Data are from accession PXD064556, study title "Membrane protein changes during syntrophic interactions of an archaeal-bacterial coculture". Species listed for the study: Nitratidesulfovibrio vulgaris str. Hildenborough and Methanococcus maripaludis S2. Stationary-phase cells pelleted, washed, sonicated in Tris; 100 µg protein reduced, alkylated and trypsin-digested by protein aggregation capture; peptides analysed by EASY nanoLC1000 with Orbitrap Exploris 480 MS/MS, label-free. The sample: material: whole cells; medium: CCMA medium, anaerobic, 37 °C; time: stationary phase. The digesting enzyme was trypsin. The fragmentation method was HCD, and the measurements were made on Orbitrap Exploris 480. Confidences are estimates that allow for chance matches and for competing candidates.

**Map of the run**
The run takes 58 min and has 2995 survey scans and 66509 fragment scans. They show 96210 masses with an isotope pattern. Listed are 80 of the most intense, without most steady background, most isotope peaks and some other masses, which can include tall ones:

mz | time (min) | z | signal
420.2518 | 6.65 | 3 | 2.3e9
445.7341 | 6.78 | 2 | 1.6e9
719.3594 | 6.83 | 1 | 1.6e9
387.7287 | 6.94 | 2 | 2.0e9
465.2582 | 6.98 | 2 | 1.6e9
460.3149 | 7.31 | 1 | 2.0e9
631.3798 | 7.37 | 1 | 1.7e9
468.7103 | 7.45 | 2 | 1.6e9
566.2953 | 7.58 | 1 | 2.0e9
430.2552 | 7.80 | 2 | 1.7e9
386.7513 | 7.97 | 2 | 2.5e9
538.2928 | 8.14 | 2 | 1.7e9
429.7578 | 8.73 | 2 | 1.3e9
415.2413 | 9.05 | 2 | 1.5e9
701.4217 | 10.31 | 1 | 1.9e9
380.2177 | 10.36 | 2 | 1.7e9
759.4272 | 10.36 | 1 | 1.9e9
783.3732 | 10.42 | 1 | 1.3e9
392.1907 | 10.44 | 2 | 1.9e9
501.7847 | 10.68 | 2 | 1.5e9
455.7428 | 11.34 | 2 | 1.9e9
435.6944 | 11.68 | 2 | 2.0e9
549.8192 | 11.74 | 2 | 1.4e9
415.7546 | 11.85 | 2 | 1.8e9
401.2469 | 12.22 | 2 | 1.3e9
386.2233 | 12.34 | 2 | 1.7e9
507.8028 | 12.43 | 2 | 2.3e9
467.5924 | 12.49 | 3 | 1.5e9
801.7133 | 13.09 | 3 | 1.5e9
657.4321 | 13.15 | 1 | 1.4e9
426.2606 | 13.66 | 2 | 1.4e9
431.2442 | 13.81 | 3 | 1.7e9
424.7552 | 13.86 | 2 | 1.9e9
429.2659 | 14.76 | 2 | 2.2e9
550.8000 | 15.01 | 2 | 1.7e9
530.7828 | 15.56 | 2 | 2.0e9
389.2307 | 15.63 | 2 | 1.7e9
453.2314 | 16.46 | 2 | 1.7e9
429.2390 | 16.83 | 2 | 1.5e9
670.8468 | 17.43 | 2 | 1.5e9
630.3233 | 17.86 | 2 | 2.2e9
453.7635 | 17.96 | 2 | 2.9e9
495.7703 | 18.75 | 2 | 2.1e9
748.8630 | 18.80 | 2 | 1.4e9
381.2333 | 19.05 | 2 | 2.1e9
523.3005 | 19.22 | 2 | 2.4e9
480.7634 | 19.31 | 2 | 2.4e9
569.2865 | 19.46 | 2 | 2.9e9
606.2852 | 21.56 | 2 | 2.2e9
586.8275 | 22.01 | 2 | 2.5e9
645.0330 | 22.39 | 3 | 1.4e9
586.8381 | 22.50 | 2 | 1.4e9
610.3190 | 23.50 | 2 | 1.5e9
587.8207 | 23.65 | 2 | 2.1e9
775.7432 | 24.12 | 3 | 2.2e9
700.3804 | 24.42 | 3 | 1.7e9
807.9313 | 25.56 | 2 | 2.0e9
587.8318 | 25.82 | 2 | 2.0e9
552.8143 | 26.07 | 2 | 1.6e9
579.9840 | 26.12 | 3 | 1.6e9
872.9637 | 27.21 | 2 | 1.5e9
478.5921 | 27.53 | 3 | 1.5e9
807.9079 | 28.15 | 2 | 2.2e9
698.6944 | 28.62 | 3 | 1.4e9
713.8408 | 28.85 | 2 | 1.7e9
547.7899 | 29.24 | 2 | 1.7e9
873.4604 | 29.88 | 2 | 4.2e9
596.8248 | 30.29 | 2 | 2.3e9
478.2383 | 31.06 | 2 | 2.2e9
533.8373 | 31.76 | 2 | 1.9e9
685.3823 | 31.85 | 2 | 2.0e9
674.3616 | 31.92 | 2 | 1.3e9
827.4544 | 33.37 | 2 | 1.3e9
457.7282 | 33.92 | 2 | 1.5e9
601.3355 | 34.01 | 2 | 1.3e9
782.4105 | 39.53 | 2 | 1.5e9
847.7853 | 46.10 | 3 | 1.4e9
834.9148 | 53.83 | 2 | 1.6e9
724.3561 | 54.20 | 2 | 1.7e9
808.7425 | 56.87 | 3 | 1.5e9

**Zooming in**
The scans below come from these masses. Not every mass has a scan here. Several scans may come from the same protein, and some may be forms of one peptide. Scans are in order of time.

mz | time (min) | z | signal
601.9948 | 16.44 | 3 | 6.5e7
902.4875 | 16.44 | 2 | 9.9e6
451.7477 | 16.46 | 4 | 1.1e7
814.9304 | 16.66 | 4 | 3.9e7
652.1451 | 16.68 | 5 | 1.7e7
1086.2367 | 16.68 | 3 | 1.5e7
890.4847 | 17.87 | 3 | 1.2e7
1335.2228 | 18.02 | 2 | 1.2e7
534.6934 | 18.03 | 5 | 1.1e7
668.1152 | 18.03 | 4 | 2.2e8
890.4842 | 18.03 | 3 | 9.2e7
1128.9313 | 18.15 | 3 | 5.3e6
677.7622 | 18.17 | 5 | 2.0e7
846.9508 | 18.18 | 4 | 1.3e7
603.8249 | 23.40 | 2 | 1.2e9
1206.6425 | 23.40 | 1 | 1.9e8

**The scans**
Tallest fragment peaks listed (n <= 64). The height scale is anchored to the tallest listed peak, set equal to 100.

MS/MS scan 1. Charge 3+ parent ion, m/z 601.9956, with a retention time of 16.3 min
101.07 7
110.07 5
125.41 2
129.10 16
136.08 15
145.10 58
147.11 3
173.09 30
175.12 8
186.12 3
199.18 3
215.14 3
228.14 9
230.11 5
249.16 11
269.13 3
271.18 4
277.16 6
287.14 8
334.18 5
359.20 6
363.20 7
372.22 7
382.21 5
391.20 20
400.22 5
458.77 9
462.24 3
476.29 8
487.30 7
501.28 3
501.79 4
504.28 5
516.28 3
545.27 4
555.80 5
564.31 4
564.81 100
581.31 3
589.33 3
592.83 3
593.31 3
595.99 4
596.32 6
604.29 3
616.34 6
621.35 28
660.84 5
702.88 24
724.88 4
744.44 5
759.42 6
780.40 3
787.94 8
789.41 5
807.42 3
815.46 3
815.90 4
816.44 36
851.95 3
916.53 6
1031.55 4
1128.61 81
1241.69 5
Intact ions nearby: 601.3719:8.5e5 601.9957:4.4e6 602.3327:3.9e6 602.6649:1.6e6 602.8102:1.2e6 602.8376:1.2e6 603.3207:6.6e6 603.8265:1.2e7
Peptide matches:
* TAGGLYIPDTAKEKPSR, 99%
Annotated peaks: {"564.81": "y10 2+", "1128.61": "y10", "145.10": "a2", "816.44": "y15 2+", "173.09": "b2", "621.35": "y11 2+", "702.88": "y12 2+", "391.20": "internal GGLY", "136.08": "immonium Y", "249.16": "internal LY-CO", "228.14": "internal GGL", "458.77": "y8 2+", "287.14": "b4", "175.12": "y1", "787.94": "y14 2+", "487.30": "y4", "372.22": "a5", "277.16": "internal LY", "596.32": "prec-NH3 3+", "916.53": "y8", "759.42": "y13 2+", "359.20": "y3", "616.34": "y5", "744.44": "y6", "555.80": "y10-H2O 2+", "382.21": "b5-H2O", "400.22": "b5", "230.11": "b3", "1241.69": "y11", "334.18": "internal GLY", "1031.55": "y9", "595.99": "prec-H2O 3+", "545.27": "b6-H2O", "516.28": "y9 2+", "269.13": "b4-H2O"}

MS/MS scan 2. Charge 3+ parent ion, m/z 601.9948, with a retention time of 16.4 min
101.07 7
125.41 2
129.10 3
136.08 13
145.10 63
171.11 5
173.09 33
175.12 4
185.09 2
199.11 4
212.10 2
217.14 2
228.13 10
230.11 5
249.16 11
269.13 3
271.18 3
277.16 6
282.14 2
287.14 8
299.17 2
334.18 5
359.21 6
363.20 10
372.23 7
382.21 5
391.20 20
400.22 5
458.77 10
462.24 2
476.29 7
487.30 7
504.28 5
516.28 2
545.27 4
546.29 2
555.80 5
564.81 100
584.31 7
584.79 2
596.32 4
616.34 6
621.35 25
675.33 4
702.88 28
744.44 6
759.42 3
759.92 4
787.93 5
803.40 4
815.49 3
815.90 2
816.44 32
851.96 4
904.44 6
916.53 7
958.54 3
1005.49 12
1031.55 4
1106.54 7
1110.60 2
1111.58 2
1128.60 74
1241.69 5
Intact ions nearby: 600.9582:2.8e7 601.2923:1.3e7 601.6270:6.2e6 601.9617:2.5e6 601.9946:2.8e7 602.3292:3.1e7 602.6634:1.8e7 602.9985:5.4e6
Same precursor as scan 1 and at about the same time. The peaks in common include that scan's y10, y10 2+, y11, y11 2+, y12 2+, y13 2+, y14 2+ and y15 2+.
Peptide matches:
* TAGGLYIPDTAKEKPSR, 99%
Annotated peaks: {"564.81": "y10 2+", "1128.60": "y10", "145.10": "a2", "173.09": "b2", "816.44": "y15 2+", "702.88": "y12 2+", "621.35": "y11 2+", "391.20": "internal GGLY", "136.08": "immonium Y", "249.16": "internal LY-CO", "228.13": "internal GGL", "458.77": "y8 2+", "287.14": "b4", "916.53": "y8", "487.30": "y4", "372.23": "a5", "616.34": "y5", "359.21": "y3", "277.16": "internal LY", "744.44": "y6", "230.11": "b3", "787.93": "y14 2+", "334.18": "internal GLY", "400.22": "b5", "382.21": "b5-H2O", "171.11": "internal GL", "1241.69": "y11", "555.80": "y10-H2O 2+", "759.92": "y13 2+ 13C", "545.27": "b6-H2O", "1031.55": "y9", "851.96": "y16 2+", "175.12": "y1", "596.32": "prec-NH3 3+", "759.42": "y13 2+", "269.13": "b4-H2O", "516.28": "y9 2+", "299.17": "internal AGGL", "212.10": "b3-H2O", "1111.58": "y10-NH3", "185.09": "internal PS", "1110.60": "y10-H2O"}

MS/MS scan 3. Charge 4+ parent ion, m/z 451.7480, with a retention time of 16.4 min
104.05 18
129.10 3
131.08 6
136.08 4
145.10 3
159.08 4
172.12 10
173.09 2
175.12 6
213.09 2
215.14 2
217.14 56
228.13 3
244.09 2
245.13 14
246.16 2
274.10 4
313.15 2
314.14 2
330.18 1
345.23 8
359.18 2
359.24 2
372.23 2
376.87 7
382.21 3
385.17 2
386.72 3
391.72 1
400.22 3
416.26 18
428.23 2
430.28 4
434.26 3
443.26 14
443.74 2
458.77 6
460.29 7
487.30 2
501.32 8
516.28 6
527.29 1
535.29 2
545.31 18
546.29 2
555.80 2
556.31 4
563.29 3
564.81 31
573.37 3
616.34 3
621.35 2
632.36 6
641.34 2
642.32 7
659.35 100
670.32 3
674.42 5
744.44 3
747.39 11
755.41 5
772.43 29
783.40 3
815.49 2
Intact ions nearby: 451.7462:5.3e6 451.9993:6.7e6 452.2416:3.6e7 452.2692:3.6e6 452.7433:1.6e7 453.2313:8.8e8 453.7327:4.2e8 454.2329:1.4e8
Same neutral mass as scan 2, in a different charge state and at about the same time. Recurring here: that scan's y1, y4, y5, y6, y8 2+, y9 2+, y10 2+ and y11 2+.
Peptide matches:
* TAGGLYIPDTAKEKPSR, 99%
Annotated peaks: {"564.81": "y10 2+", "376.87": "y10 3+", "175.12": "y1", "516.28": "y9 2+", "458.77": "y8 2+", "755.41": "b8-H2O", "136.08": "immonium Y", "616.34": "y5", "563.29": "b6", "382.21": "b5-H2O", "744.44": "y6", "228.13": "internal GGL", "145.10": "a2", "400.22": "b5", "555.80": "y10-H2O 2+", "487.30": "y4", "535.29": "a6", "314.14": "internal PDT", "621.35": "y11 2+", "372.23": "a5", "815.49": "y7", "385.17": "internal PDTA", "173.09": "b2"}
Further peaks fit a co-eluting peptide: MLNEAGLR, 2+, precursor 452.24. Ions: b2 245.13, y3 345.23, b3 359.18, y4 416.26, y5 545.31, y6 659.35, y7 772.43

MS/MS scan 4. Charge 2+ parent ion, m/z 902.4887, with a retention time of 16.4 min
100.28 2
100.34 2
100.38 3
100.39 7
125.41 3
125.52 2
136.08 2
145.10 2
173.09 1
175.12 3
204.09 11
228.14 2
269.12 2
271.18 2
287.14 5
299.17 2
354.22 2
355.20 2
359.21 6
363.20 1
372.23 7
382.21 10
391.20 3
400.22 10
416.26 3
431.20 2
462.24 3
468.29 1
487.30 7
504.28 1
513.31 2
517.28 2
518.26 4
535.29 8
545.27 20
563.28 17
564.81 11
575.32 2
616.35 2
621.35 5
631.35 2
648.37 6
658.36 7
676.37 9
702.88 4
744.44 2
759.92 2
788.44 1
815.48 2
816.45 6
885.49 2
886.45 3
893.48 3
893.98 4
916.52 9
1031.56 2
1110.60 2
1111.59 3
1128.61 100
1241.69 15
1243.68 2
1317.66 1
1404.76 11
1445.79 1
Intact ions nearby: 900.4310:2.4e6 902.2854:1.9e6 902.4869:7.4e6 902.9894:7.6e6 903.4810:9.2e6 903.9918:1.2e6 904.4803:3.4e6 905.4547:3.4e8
Same neutral mass as scan 3, at another charge and at about the same time. The peaks in common include that scan's b5, b6, y1, y4, y6, y7, y10 2+ and y11 2+.
Peptide matches:
* TAGGLYIPDTAKEKPSR, 99%
Annotated peaks: {"1128.61": "y10", "545.27": "b6-H2O", "563.28": "b6", "1241.69": "y11", "1404.76": "y12", "564.81": "y10 2+", "382.21": "b5-H2O", "400.22": "b5", "916.52": "y8", "676.37": "b7", "535.29": "a6", "372.23": "a5", "487.30": "y4", "658.36": "b7-H2O", "359.21": "y3", "648.37": "a7", "816.45": "y15 2+", "287.14": "b4", "621.35": "y11 2+", "702.88": "y12 2+", "893.98": "prec-NH3 2+", "1111.59": "y10-NH3", "893.48": "prec-H2O 2+", "175.12": "y1", "391.20": "internal GGLY", "1031.56": "y9", "299.17": "internal AGGL", "815.48": "y7", "744.44": "y6", "1110.60": "y10-H2O", "355.20": "internal EKP", "136.08": "immonium Y", "269.12": "b4-H2O", "228.14": "internal GGL", "145.10": "a2", "173.09": "b2"}

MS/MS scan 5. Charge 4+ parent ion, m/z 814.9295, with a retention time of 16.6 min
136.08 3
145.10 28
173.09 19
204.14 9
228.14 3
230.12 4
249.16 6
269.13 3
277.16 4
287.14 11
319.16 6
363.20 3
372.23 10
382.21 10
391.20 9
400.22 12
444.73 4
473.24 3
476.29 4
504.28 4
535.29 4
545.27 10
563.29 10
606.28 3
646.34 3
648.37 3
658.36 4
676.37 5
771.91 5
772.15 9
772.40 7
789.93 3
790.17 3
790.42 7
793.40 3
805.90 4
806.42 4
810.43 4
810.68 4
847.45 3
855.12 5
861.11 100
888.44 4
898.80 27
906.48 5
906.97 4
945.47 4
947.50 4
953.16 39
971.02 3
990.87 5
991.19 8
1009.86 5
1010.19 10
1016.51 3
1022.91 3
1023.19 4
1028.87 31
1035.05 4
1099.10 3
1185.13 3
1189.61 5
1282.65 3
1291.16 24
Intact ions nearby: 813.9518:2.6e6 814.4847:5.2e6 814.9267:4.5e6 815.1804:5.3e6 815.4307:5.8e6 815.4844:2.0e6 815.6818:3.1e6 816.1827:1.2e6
Compared with scan 1, this peptide measures about 1452.72 Da heavier. Shared peaks include scan 1's b2, b3, b4 and b5. Moved by the same mass, divided by the ion's charge: scan 1's y10 2+ to 1291.16 (y26 2+ here).
Peptide matches:
* TAGGLYIPDTAKEKPSRGEVVAAGPGKTADDGK, 99%
Annotated peaks: {"861.11": "y26 3+", "953.16": "y28 3+", "1028.87": "y31 3+", "145.10": "a2", "898.80": "y27 3+", "1291.16": "y26 2+", "173.09": "b2", "400.22": "b5", "287.14": "b4", "545.27": "b6-H2O", "382.21": "b5-H2O", "372.23": "a5", "563.29": "b6", "1010.19": "y30 3+ 13C", "204.14": "y2", "391.20": "internal GGLY", "790.42": "b24 3+", "249.16": "internal LY-CO", "319.16": "y3", "771.91": "b15 2+", "990.87": "y29 3+", "676.37": "b7", "1009.86": "y30 3+", "906.48": "y19 2+", "535.29": "a6", "658.36": "b7-H2O", "1035.05": "y21 2+", "230.12": "b3", "945.47": "y10", "444.73": "y9 2+", "806.42": "b16-H2O 2+", "888.44": "b9", "805.90": "y17-NH3 2+", "810.68": "prec-NH3 4+", "277.16": "internal LY", "810.43": "prec-H2O 4+", "606.28": "y6", "1282.65": "y26-NH3 2+", "136.08": "immonium Y", "228.14": "internal GGL", "1185.13": "b24 2+", "1016.51": "y11", "269.13": "b4-H2O", "473.24": "y10 2+", "1099.10": "y22 2+"}

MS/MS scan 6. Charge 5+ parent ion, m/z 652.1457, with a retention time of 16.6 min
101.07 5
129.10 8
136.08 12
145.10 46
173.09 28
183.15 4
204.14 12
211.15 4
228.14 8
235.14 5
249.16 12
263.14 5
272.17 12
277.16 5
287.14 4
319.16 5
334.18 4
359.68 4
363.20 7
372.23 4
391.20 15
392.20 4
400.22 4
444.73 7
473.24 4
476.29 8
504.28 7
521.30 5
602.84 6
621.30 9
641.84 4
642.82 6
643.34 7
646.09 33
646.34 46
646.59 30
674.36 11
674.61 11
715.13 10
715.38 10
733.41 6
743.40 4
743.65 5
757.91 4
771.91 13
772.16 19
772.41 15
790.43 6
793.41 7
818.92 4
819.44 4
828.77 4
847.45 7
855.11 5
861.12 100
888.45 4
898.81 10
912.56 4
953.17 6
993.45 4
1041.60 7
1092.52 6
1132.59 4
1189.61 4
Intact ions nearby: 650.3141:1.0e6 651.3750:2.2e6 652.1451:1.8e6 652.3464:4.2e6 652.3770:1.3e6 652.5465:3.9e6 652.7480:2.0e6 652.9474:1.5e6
The same neutral mass as scan 5, at another charge and at about the same time. Shared peaks include that scan's b24 3+, y2, y3, y9 2+, y10 2+, y26 3+, y27 3+ and y28 3+.
Peptide matches:
* TAGGLYIPDTAKEKPSRGEVVAAGPGKTADDGK, 90%
Annotated peaks: {"861.12": "y26 3+", "145.10": "a2", "173.09": "b2", "772.41": "b15 2+ 13C", "391.20": "internal GGLY", "771.91": "b15 2+", "136.08": "immonium Y", "204.14": "y2", "898.81": "y27 3+", "228.14": "internal GGL", "129.10": "y1-H2O", "643.34": "y14 2+", "444.73": "y9 2+", "953.17": "y28 3+", "790.43": "b24 3+", "319.16": "y3", "372.23": "a5", "287.14": "b4", "473.24": "y10 2+", "828.77": "y25 3+", "888.45": "b9", "400.22": "b5", "334.18": "internal GLY"}

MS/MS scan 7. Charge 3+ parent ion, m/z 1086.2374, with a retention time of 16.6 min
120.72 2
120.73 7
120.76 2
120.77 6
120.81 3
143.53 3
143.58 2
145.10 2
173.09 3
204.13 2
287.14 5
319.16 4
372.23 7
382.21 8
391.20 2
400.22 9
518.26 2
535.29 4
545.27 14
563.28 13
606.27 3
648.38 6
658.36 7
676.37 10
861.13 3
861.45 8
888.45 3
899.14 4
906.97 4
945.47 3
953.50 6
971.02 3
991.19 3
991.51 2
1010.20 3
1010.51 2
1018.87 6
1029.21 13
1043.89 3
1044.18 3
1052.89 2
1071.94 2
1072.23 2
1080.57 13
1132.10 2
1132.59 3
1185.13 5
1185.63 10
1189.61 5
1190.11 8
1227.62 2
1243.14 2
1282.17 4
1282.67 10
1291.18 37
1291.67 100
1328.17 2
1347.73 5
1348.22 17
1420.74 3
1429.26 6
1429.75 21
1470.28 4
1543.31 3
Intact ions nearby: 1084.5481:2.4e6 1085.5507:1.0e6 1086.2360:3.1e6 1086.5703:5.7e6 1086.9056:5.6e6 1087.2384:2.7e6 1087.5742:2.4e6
The same neutral mass as scan 5, at another charge and at about the same time. Shared peaks include that scan's b7, b9, b24 2+, y2, y3, y6, y10 and y26 2+.
Peptide matches:
* TAGGLYIPDTAKEKPSRGEVVAAGPGKTADDGK, 90%
Annotated peaks: {"1291.67": "y26 2+ 13C", "1291.18": "y26 2+", "545.27": "b6-H2O", "563.28": "b6", "1080.57": "prec-NH3 3+", "676.37": "b7", "1185.63": "b24 2+ 13C", "1282.67": "y26-H2O 2+ 13C", "400.22": "b5", "382.21": "b5-H2O", "658.36": "b7-H2O", "372.23": "a5", "648.38": "a7", "287.14": "b4", "1185.13": "b24 2+", "535.29": "a6", "1282.17": "y26-H2O 2+", "319.16": "y3", "606.27": "y6", "945.47": "y10", "173.09": "b2", "1420.74": "y28-NH3 2+", "888.45": "b9", "145.10": "a2", "204.13": "y2", "391.20": "internal GGLY"}

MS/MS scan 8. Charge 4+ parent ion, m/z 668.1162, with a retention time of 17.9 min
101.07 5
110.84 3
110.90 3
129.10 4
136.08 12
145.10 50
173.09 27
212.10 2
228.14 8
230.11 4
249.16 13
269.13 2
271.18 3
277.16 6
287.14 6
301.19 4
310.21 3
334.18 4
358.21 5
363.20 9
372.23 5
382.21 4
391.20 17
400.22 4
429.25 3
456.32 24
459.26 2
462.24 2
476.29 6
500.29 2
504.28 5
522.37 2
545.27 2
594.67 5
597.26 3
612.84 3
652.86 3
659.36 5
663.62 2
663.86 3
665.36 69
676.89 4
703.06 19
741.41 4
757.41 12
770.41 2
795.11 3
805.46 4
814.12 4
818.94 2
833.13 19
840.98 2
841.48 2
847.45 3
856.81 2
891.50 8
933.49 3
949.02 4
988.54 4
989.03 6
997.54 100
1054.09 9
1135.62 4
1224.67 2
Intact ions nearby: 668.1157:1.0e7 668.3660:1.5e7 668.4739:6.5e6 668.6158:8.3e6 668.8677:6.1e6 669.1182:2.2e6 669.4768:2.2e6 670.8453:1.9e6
Compared with scan 5, the neutral mass is about 587.25 Da lighter. Recurring here: that scan's b2, b3, b4 and b5. Shifted by that mass, divided by the ion's charge: scan 5's y11 to 429.25 (y5 here), y19 2+ to 612.84 (y13 2+ here), y21 2+ to 741.41 (y15 2+ here), y22 2+ to 805.46 (y16 2+ here), y26 2+ to 997.54 (y20 2+ here).
Peptide matches:
* TAGGLYIPDTAKEKPSRGEVVAAGPGK, 99%
Annotated peaks: {"997.54": "y20 2+", "665.36": "y20 3+", "145.10": "a2", "173.09": "b2", "703.06": "y21 3+", "833.13": "y25 3+", "391.20": "internal GGLY", "249.16": "internal LY-CO", "757.41": "y22 3+", "136.08": "immonium Y", "1054.09": "y21 2+", "228.14": "internal GGL", "891.50": "y18 2+", "277.16": "internal LY", "287.14": "b4", "989.03": "y20-NH3 2+", "594.67": "y18 3+", "372.23": "a5", "358.21": "y4", "301.19": "y3", "382.21": "b5-H2O", "988.54": "y20-H2O 2+", "230.11": "b3", "400.22": "b5", "1135.62": "y22 2+", "676.89": "y14 2+", "949.02": "y19 2+", "334.18": "internal GLY", "741.41": "y15 2+", "805.46": "y16 2+", "129.10": "y1-H2O", "814.12": "y24 3+", "612.84": "y13 2+", "795.11": "y23 3+", "429.25": "y5", "663.86": "prec-NH3 4+", "841.48": "y17 2+ 13C", "500.29": "y6", "545.27": "b6-H2O", "1224.67": "y13", "840.98": "y17 2+", "269.13": "b4-H2O", "856.81": "y26 3+", "212.10": "b3-H2O", "663.62": "prec-H2O 4+"}

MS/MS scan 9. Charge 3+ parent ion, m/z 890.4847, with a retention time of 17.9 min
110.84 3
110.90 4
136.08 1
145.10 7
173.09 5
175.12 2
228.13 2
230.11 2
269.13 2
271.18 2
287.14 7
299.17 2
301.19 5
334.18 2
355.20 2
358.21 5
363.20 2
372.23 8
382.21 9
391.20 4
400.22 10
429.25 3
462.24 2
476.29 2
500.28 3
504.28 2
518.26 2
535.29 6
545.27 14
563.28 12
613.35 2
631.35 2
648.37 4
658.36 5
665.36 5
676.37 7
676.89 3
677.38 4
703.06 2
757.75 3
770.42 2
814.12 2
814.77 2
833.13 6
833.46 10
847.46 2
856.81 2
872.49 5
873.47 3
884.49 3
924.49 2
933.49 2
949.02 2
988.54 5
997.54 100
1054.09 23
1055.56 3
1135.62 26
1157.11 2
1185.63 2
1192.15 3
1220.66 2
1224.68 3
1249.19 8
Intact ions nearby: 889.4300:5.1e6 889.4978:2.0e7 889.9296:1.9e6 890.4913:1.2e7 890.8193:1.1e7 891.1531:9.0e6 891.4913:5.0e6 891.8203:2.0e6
The same neutral mass as scan 8, in a different charge state and at about the same time. The peaks in common include that scan's y6, y13, y14 2+, y19 2+, y20 2+, y21 2+, y22 2+ and y26 3+.
Peptide matches:
* TAGGLYIPDTAKEKPSRGEVVAAGPGK, 99%
Annotated peaks: {"997.54": "y20 2+", "1135.62": "y22 2+", "1054.09": "y21 2+", "545.27": "b6-H2O", "563.28": "b6", "400.22": "b5", "382.21": "b5-H2O", "372.23": "a5", "1249.19": "y25 2+", "287.14": "b4", "676.37": "b7", "145.10": "a2", "535.29": "a6", "658.36": "b7-H2O", "173.09": "b2", "358.21": "y4", "301.19": "y3", "988.54": "y20-H2O 2+", "648.37": "a7", "391.20": "internal GGLY", "429.25": "y5", "1224.68": "y13", "1192.15": "y23 2+", "500.28": "y6", "884.49": "y10", "676.89": "y14 2+", "269.13": "b4-H2O", "949.02": "y19 2+", "856.81": "y26 3+", "1220.66": "y24 2+", "299.17": "internal AGGL", "355.20": "internal EKP", "228.13": "internal GGL", "230.11": "b3", "334.18": "internal GLY", "136.08": "immonium Y"}

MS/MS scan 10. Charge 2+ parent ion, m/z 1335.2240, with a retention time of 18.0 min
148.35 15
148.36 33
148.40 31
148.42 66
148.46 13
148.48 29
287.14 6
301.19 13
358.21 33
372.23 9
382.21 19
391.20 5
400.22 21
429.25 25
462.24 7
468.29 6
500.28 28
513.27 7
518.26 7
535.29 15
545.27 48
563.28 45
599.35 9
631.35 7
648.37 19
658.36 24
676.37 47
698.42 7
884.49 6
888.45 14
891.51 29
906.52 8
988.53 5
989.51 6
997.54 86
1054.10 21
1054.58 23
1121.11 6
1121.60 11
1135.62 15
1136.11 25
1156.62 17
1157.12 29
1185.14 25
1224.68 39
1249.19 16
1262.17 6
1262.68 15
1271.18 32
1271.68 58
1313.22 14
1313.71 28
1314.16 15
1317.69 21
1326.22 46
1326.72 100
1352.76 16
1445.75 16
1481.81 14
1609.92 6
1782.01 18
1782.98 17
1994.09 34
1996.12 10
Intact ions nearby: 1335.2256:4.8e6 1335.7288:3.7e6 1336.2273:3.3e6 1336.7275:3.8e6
The same neutral mass as scan 9, at another charge and at about the same time. The peaks in common include scan 9's y5, y6, y10, y13, y20 2+, y21 2+, y22 2+ and y25 2+.
Peptide matches:
* TAGGLYIPDTAKEKPSRGEVVAAGPGK, 99%
Annotated peaks: {"1326.72": "prec-NH3 2+", "997.54": "y20 2+", "545.27": "b6-H2O", "676.37": "b7", "1326.22": "prec-H2O 2+", "563.28": "b6", "1224.68": "y13", "1994.09": "y20", "358.21": "y4", "891.51": "y18 2+", "1157.12": "b23 2+ 13C", "500.28": "y6", "1185.14": "b24 2+", "429.25": "y5", "658.36": "b7-H2O", "400.22": "b5", "1054.10": "y21 2+", "1317.69": "b13", "648.37": "a7", "382.21": "b5-H2O", "1782.01": "y18", "1156.62": "b23 2+", "1352.76": "y14", "1249.19": "y25 2+", "1445.75": "b14", "535.29": "a6", "1135.62": "y22 2+", "1262.68": "b26 2+ 13C", "888.45": "b9", "1481.81": "y15", "301.19": "y3", "1121.60": "b22 2+ 13C", "372.23": "a5", "599.35": "y7", "698.42": "y8", "1262.17": "b26 2+", "884.49": "y10", "1609.92": "y16", "989.51": "b10", "287.14": "b4", "1121.11": "b22 2+", "988.53": "y20-H2O 2+", "391.20": "internal GGLY"}

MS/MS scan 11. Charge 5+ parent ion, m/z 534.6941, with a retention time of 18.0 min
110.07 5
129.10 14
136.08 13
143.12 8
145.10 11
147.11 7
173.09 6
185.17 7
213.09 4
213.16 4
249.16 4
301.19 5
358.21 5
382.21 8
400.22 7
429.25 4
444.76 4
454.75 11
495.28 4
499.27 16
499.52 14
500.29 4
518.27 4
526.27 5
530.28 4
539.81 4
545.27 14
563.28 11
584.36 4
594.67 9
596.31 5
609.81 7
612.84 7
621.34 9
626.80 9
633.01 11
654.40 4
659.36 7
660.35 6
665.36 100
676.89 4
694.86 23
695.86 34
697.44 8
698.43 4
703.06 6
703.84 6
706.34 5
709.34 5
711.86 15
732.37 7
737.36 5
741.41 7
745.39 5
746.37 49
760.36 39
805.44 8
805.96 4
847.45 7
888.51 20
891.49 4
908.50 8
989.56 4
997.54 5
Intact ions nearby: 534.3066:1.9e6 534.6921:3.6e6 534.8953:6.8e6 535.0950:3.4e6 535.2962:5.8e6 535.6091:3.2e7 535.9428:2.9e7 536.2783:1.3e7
Same neutral mass as scan 10, in a different charge state and at about the same time. Shared peaks include scan 10's b5, b6, y3, y4, y5, y6, y18 2+ and y20 2+.
Peptide matches:
* TAGGLYIPDTAKEKPSRGEVVAAGPGK, 99%
Annotated peaks: {"665.36": "y20 3+", "545.27": "b6-H2O", "129.10": "y1-H2O", "136.08": "immonium Y", "145.10": "a2", "563.28": "b6", "633.01": "y19 3+", "594.67": "y18 3+", "382.21": "b5-H2O", "612.84": "y13 2+", "400.22": "b5", "741.41": "y15 2+", "147.11": "y1", "173.09": "b2", "703.06": "y21 3+", "301.19": "y3", "997.54": "y20 2+", "358.21": "y4", "500.29": "y6", "676.89": "y14 2+", "891.49": "y18 2+", "429.25": "y5"}

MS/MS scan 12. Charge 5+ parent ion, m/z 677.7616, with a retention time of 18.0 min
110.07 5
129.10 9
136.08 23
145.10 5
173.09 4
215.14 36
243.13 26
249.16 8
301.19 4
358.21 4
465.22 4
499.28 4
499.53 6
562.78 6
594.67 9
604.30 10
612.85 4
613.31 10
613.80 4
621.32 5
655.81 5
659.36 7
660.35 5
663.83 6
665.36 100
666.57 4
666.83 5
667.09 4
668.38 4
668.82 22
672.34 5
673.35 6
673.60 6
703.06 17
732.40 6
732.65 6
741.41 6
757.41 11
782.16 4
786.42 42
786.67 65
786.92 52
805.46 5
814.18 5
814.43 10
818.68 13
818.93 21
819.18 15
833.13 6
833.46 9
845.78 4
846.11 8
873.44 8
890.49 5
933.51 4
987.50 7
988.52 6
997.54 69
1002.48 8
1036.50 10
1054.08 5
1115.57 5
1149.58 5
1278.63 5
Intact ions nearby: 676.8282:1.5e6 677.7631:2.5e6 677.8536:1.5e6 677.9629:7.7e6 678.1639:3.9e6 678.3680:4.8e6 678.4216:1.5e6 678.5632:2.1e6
Against scan 8, this peptide measures about 715.34 Da heavier. The peaks in common include that scan's y15 2+, y16 2+, y18 3+, y20 2+, y20 3+, y21 2+, y21 3+ and y22 3+. Shifted by that mass: scan 8's b4 to 1002.48 (b10 here), b5 to 1115.57 (b11 here).
Peptide matches:
* LESEEKTAGGLYIPDTAKEKPSRGEVVAAGPGK, 90%
Annotated peaks: {"665.36": "y20 3+", "997.54": "y20 2+", "215.14": "a2", "243.13": "b2", "136.08": "immonium Y", "703.06": "y21 3+", "757.41": "y22 3+", "129.10": "y1-H2O", "594.67": "y18 3+", "1002.48": "b10", "741.41": "y15 2+", "732.40": "y15-H2O 2+", "1115.57": "b11", "145.10": "internal TA-CO", "805.46": "y16 2+", "1054.08": "y21 2+", "890.49": "y27 3+", "1278.63": "b12", "301.19": "y3", "668.38": "y14-NH3 2+", "173.09": "internal TA", "358.21": "y4"}

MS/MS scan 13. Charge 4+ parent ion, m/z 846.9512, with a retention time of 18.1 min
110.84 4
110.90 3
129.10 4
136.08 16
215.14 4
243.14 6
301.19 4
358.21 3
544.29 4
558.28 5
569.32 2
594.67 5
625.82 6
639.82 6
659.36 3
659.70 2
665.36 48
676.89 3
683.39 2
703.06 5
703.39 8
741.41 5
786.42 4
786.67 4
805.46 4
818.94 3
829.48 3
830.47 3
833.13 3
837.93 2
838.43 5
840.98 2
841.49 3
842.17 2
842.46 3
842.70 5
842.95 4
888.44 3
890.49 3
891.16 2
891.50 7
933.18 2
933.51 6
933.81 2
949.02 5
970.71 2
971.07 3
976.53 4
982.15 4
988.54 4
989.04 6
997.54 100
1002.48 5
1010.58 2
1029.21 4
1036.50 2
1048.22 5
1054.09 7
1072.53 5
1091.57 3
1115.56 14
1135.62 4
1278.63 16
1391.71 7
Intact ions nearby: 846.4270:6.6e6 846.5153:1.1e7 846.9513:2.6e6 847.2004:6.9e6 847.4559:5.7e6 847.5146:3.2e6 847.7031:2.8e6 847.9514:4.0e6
The same neutral mass as scan 12, at another charge and at about the same time. Recurring here: that scan's y15 2+, y16 2+, y18 3+, y20 2+, y20 3+, y21 2+, y21 3+ and y27 3+.
Peptide matches:
* LESEEKTAGGLYIPDTAKEKPSRGEVVAAGPGK, 99%
Annotated peaks: {"997.54": "y20 2+", "665.36": "y20 3+", "136.08": "immonium Y", "1278.63": "b12", "1115.56": "b11", "703.39": "y21 3+ 13C", "1391.71": "b13", "891.50": "y18 2+", "1054.09": "y21 2+", "639.82": "b12 2+", "989.04": "y20-NH3 2+", "243.14": "b2", "933.51": "y28 3+ 13C", "842.70": "prec-NH3 4+", "558.28": "b11 2+", "703.06": "y21 3+", "1048.22": "y31 3+", "741.41": "y15 2+", "949.02": "y19 2+", "1002.48": "b10", "594.67": "y18 3+", "1135.62": "y22 2+", "786.67": "y31 4+ 13C", "129.10": "y1-H2O", "805.46": "y16 2+", "988.54": "y20-H2O 2+", "215.14": "a2", "842.95": "prec-NH3 4+ 13C", "786.42": "y31 4+", "301.19": "y3", "358.21": "y4", "676.89": "y14 2+", "841.49": "y17 2+ 13C", "890.49": "y27 3+", "888.44": "b8", "833.13": "y25 3+", "933.18": "y28 3+", "840.98": "y17 2+"}

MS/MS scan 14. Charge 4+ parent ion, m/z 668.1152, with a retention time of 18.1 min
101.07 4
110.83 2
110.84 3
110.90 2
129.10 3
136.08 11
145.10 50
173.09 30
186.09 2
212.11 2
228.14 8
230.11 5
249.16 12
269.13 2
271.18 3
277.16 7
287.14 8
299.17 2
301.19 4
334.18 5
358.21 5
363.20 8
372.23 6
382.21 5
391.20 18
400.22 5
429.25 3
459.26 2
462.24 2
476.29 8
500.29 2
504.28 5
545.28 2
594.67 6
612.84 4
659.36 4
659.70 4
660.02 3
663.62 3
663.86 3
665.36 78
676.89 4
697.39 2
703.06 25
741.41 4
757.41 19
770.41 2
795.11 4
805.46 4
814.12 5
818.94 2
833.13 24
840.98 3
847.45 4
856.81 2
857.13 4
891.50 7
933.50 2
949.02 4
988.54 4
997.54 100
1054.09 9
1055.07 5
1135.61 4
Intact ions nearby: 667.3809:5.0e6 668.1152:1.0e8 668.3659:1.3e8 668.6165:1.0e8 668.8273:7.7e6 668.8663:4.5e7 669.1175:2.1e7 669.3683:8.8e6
The same neutral mass as scan 9, at another charge and at about the same time. Recurring here: that scan's y5, y6, y14 2+, y19 2+, y20 2+, y21 2+, y22 2+ and y26 3+.
Peptide matches:
* TAGGLYIPDTAKEKPSRGEVVAAGPGK, 99%
Annotated peaks: {"997.54": "y20 2+", "665.36": "y20 3+", "145.10": "a2", "173.09": "b2", "703.06": "y21 3+", "833.13": "y25 3+", "757.41": "y22 3+", "391.20": "internal GGLY", "249.16": "internal LY-CO", "136.08": "immonium Y", "1054.09": "y21 2+", "287.14": "b4", "228.14": "internal GGL", "891.50": "y18 2+", "277.16": "internal LY", "594.67": "y18 3+", "372.23": "a5", "334.18": "internal GLY", "358.21": "y4", "230.11": "b3", "814.12": "y24 3+", "382.21": "b5-H2O", "400.22": "b5", "741.41": "y15 2+", "795.11": "y23 3+", "301.19": "y3", "676.89": "y14 2+", "1135.61": "y22 2+", "949.02": "y19 2+", "988.54": "y20-H2O 2+", "805.46": "y16 2+", "612.84": "y13 2+", "663.86": "prec-NH3 4+", "840.98": "y17 2+", "129.10": "y1-H2O", "429.25": "y5", "663.62": "prec-H2O 4+", "545.28": "b6-H2O", "856.81": "y26 3+", "500.29": "y6", "269.13": "b4-H2O", "212.11": "b3-H2O", "186.09": "internal AGG", "299.17": "internal AGGL"}

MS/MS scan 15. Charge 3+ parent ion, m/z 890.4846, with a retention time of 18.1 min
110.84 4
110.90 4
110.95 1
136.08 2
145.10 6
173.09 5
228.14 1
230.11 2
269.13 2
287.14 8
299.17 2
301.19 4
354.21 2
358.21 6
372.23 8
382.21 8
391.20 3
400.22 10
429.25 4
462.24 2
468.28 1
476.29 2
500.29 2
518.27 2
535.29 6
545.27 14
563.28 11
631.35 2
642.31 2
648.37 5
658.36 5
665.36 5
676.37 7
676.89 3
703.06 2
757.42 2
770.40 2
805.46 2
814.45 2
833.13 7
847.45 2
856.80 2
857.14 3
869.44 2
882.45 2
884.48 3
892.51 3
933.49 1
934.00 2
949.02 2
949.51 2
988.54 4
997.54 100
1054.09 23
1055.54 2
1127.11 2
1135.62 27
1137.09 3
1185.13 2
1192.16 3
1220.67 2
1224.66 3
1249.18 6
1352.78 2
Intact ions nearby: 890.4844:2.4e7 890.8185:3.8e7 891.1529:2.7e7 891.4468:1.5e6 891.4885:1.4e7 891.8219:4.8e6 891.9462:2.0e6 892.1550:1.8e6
Same neutral mass as scan 14, in a different charge state and at about the same time. Shared peaks include that scan's y14 2+, y16 2+, y19 2+, y20 2+, y21 2+, y22 2+, y25 3+ and y26 3+.
Peptide matches:
* TAGGLYIPDTAKEKPSRGEVVAAGPGK, 99%
Annotated peaks: {"997.54": "y20 2+", "1135.62": "y22 2+", "1054.09": "y21 2+", "545.27": "b6-H2O", "563.28": "b6", "400.22": "b5", "372.23": "a5", "287.14": "b4", "382.21": "b5-H2O", "833.13": "y25 3+", "676.37": "b7", "1249.18": "y25 2+", "145.10": "a2", "535.29": "a6", "358.21": "y4", "658.36": "b7-H2O", "173.09": "b2", "648.37": "a7", "988.54": "y20-H2O 2+", "301.19": "y3", "429.25": "y5", "1192.16": "y23 2+", "391.20": "internal GGLY", "676.89": "y14 2+", "1224.66": "y13", "857.14": "y26 3+ 13C", "884.48": "y10", "500.29": "y6", "949.02": "y19 2+", "805.46": "y16 2+", "1352.78": "y14", "269.13": "b4-H2O", "1220.67": "y24 2+", "1127.11": "y22-NH3 2+", "642.31": "internal PDTAKE", "1185.13": "b24 2+", "299.17": "internal AGGL", "230.11": "b3", "856.80": "y26 3+", "136.08": "immonium Y", "228.14": "internal GGL"}

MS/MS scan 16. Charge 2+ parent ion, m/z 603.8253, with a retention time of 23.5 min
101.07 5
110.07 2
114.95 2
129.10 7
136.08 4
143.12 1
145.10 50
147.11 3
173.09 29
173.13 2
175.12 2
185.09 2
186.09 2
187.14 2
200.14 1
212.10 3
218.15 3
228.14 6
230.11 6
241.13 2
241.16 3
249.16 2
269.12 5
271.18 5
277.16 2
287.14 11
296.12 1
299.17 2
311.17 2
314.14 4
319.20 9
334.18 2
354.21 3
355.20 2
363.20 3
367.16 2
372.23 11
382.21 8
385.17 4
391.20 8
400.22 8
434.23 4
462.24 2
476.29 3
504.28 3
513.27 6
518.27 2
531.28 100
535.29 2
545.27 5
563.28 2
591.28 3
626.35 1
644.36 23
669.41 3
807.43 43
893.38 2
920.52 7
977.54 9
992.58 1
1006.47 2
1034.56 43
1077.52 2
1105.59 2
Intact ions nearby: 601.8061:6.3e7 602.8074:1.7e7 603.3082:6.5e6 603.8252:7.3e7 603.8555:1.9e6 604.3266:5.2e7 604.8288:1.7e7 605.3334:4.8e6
Relative to scan 2, this peptide measures about 597.33 Da lighter. Recurring here: scan 2's b2, b3, b4 and b5. Moved by the same mass: scan 2's y6 to 147.11 (y1 here), y8 to 319.20 (y3 here), y9 to 434.23 (y4 here), y10 to 531.28 (y5 here), y11 to 644.36 (y6 here).
Peptide matches:
* TAGGLYIPDTAK, 99%
Annotated peaks: {"531.28": "y5", "145.10": "a2", "1034.56": "y10", "807.43": "y7", "173.09": "b2", "644.36": "y6", "287.14": "b4", "372.23": "a5", "319.20": "y3", "977.54": "y9", "391.20": "internal GGLY", "400.22": "b5", "382.21": "b5-H2O", "920.52": "y8", "129.10": "y1-H2O", "230.11": "b3", "513.27": "y5-H2O", "228.14": "internal GGL", "269.12": "b4-H2O", "545.27": "b6-H2O", "385.17": "internal PDTA", "136.08": "immonium Y", "314.14": "internal PDT", "434.23": "y4", "147.11": "y1", "212.10": "b3-H2O", "218.15": "y2", "249.16": "internal LY-CO", "535.29": "a6", "563.28": "b6", "299.17": "internal AGGL", "277.16": "internal LY", "334.18": "internal GLY", "186.09": "internal AGG", "1105.59": "y11", "626.35": "y6-H2O", "200.14": "y2-H2O", "296.12": "internal PDT-H2O"}

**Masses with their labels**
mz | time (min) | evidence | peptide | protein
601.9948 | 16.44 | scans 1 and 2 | TAGGLYIPDTAKEKPSR | groES
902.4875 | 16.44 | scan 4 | TAGGLYIPDTAKEKPSR | groES
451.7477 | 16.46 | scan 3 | TAGGLYIPDTAKEKPSR | groES
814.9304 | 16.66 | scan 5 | TAGGLYIPDTAKEKPSRGEVVAAGPGKTADDGK | groES
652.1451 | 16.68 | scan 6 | TAGGLYIPDTAKEKPSRGEVVAAGPGKTADDGK | groES
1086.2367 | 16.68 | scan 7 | TAGGLYIPDTAKEKPSRGEVVAAGPGKTADDGK | groES
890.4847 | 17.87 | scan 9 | TAGGLYIPDTAKEKPSRGEVVAAGPGK | groES
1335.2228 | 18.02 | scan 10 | TAGGLYIPDTAKEKPSRGEVVAAGPGK | groES
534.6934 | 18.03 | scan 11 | TAGGLYIPDTAKEKPSRGEVVAAGPGK | groES
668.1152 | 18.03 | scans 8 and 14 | TAGGLYIPDTAKEKPSRGEVVAAGPGK | groES
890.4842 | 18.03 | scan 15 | TAGGLYIPDTAKEKPSRGEVVAAGPGK | groES
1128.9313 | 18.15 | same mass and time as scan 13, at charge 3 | LESEEKTAGGLYIPDTAKEKPSRGEVVAAGPGK | groES
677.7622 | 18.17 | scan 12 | LESEEKTAGGLYIPDTAKEKPSRGEVVAAGPGK | groES
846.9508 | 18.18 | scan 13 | LESEEKTAGGLYIPDTAKEKPSRGEVVAAGPGK | groES
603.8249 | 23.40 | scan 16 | TAGGLYIPDTAK | groES
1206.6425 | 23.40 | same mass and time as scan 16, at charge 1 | TAGGLYIPDTAK | groES

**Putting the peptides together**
- Scans 1, 2, 3, 4, 5, 6, 7, 8, 9, 10, 11, 12, 13, 14, 15 and 16: 5 peptides of Co-chaperonin GroES (groES, Q72AL5, Nitratidesulfovibrio vulgaris). These scans cover residues 15-53 of its 95 residues.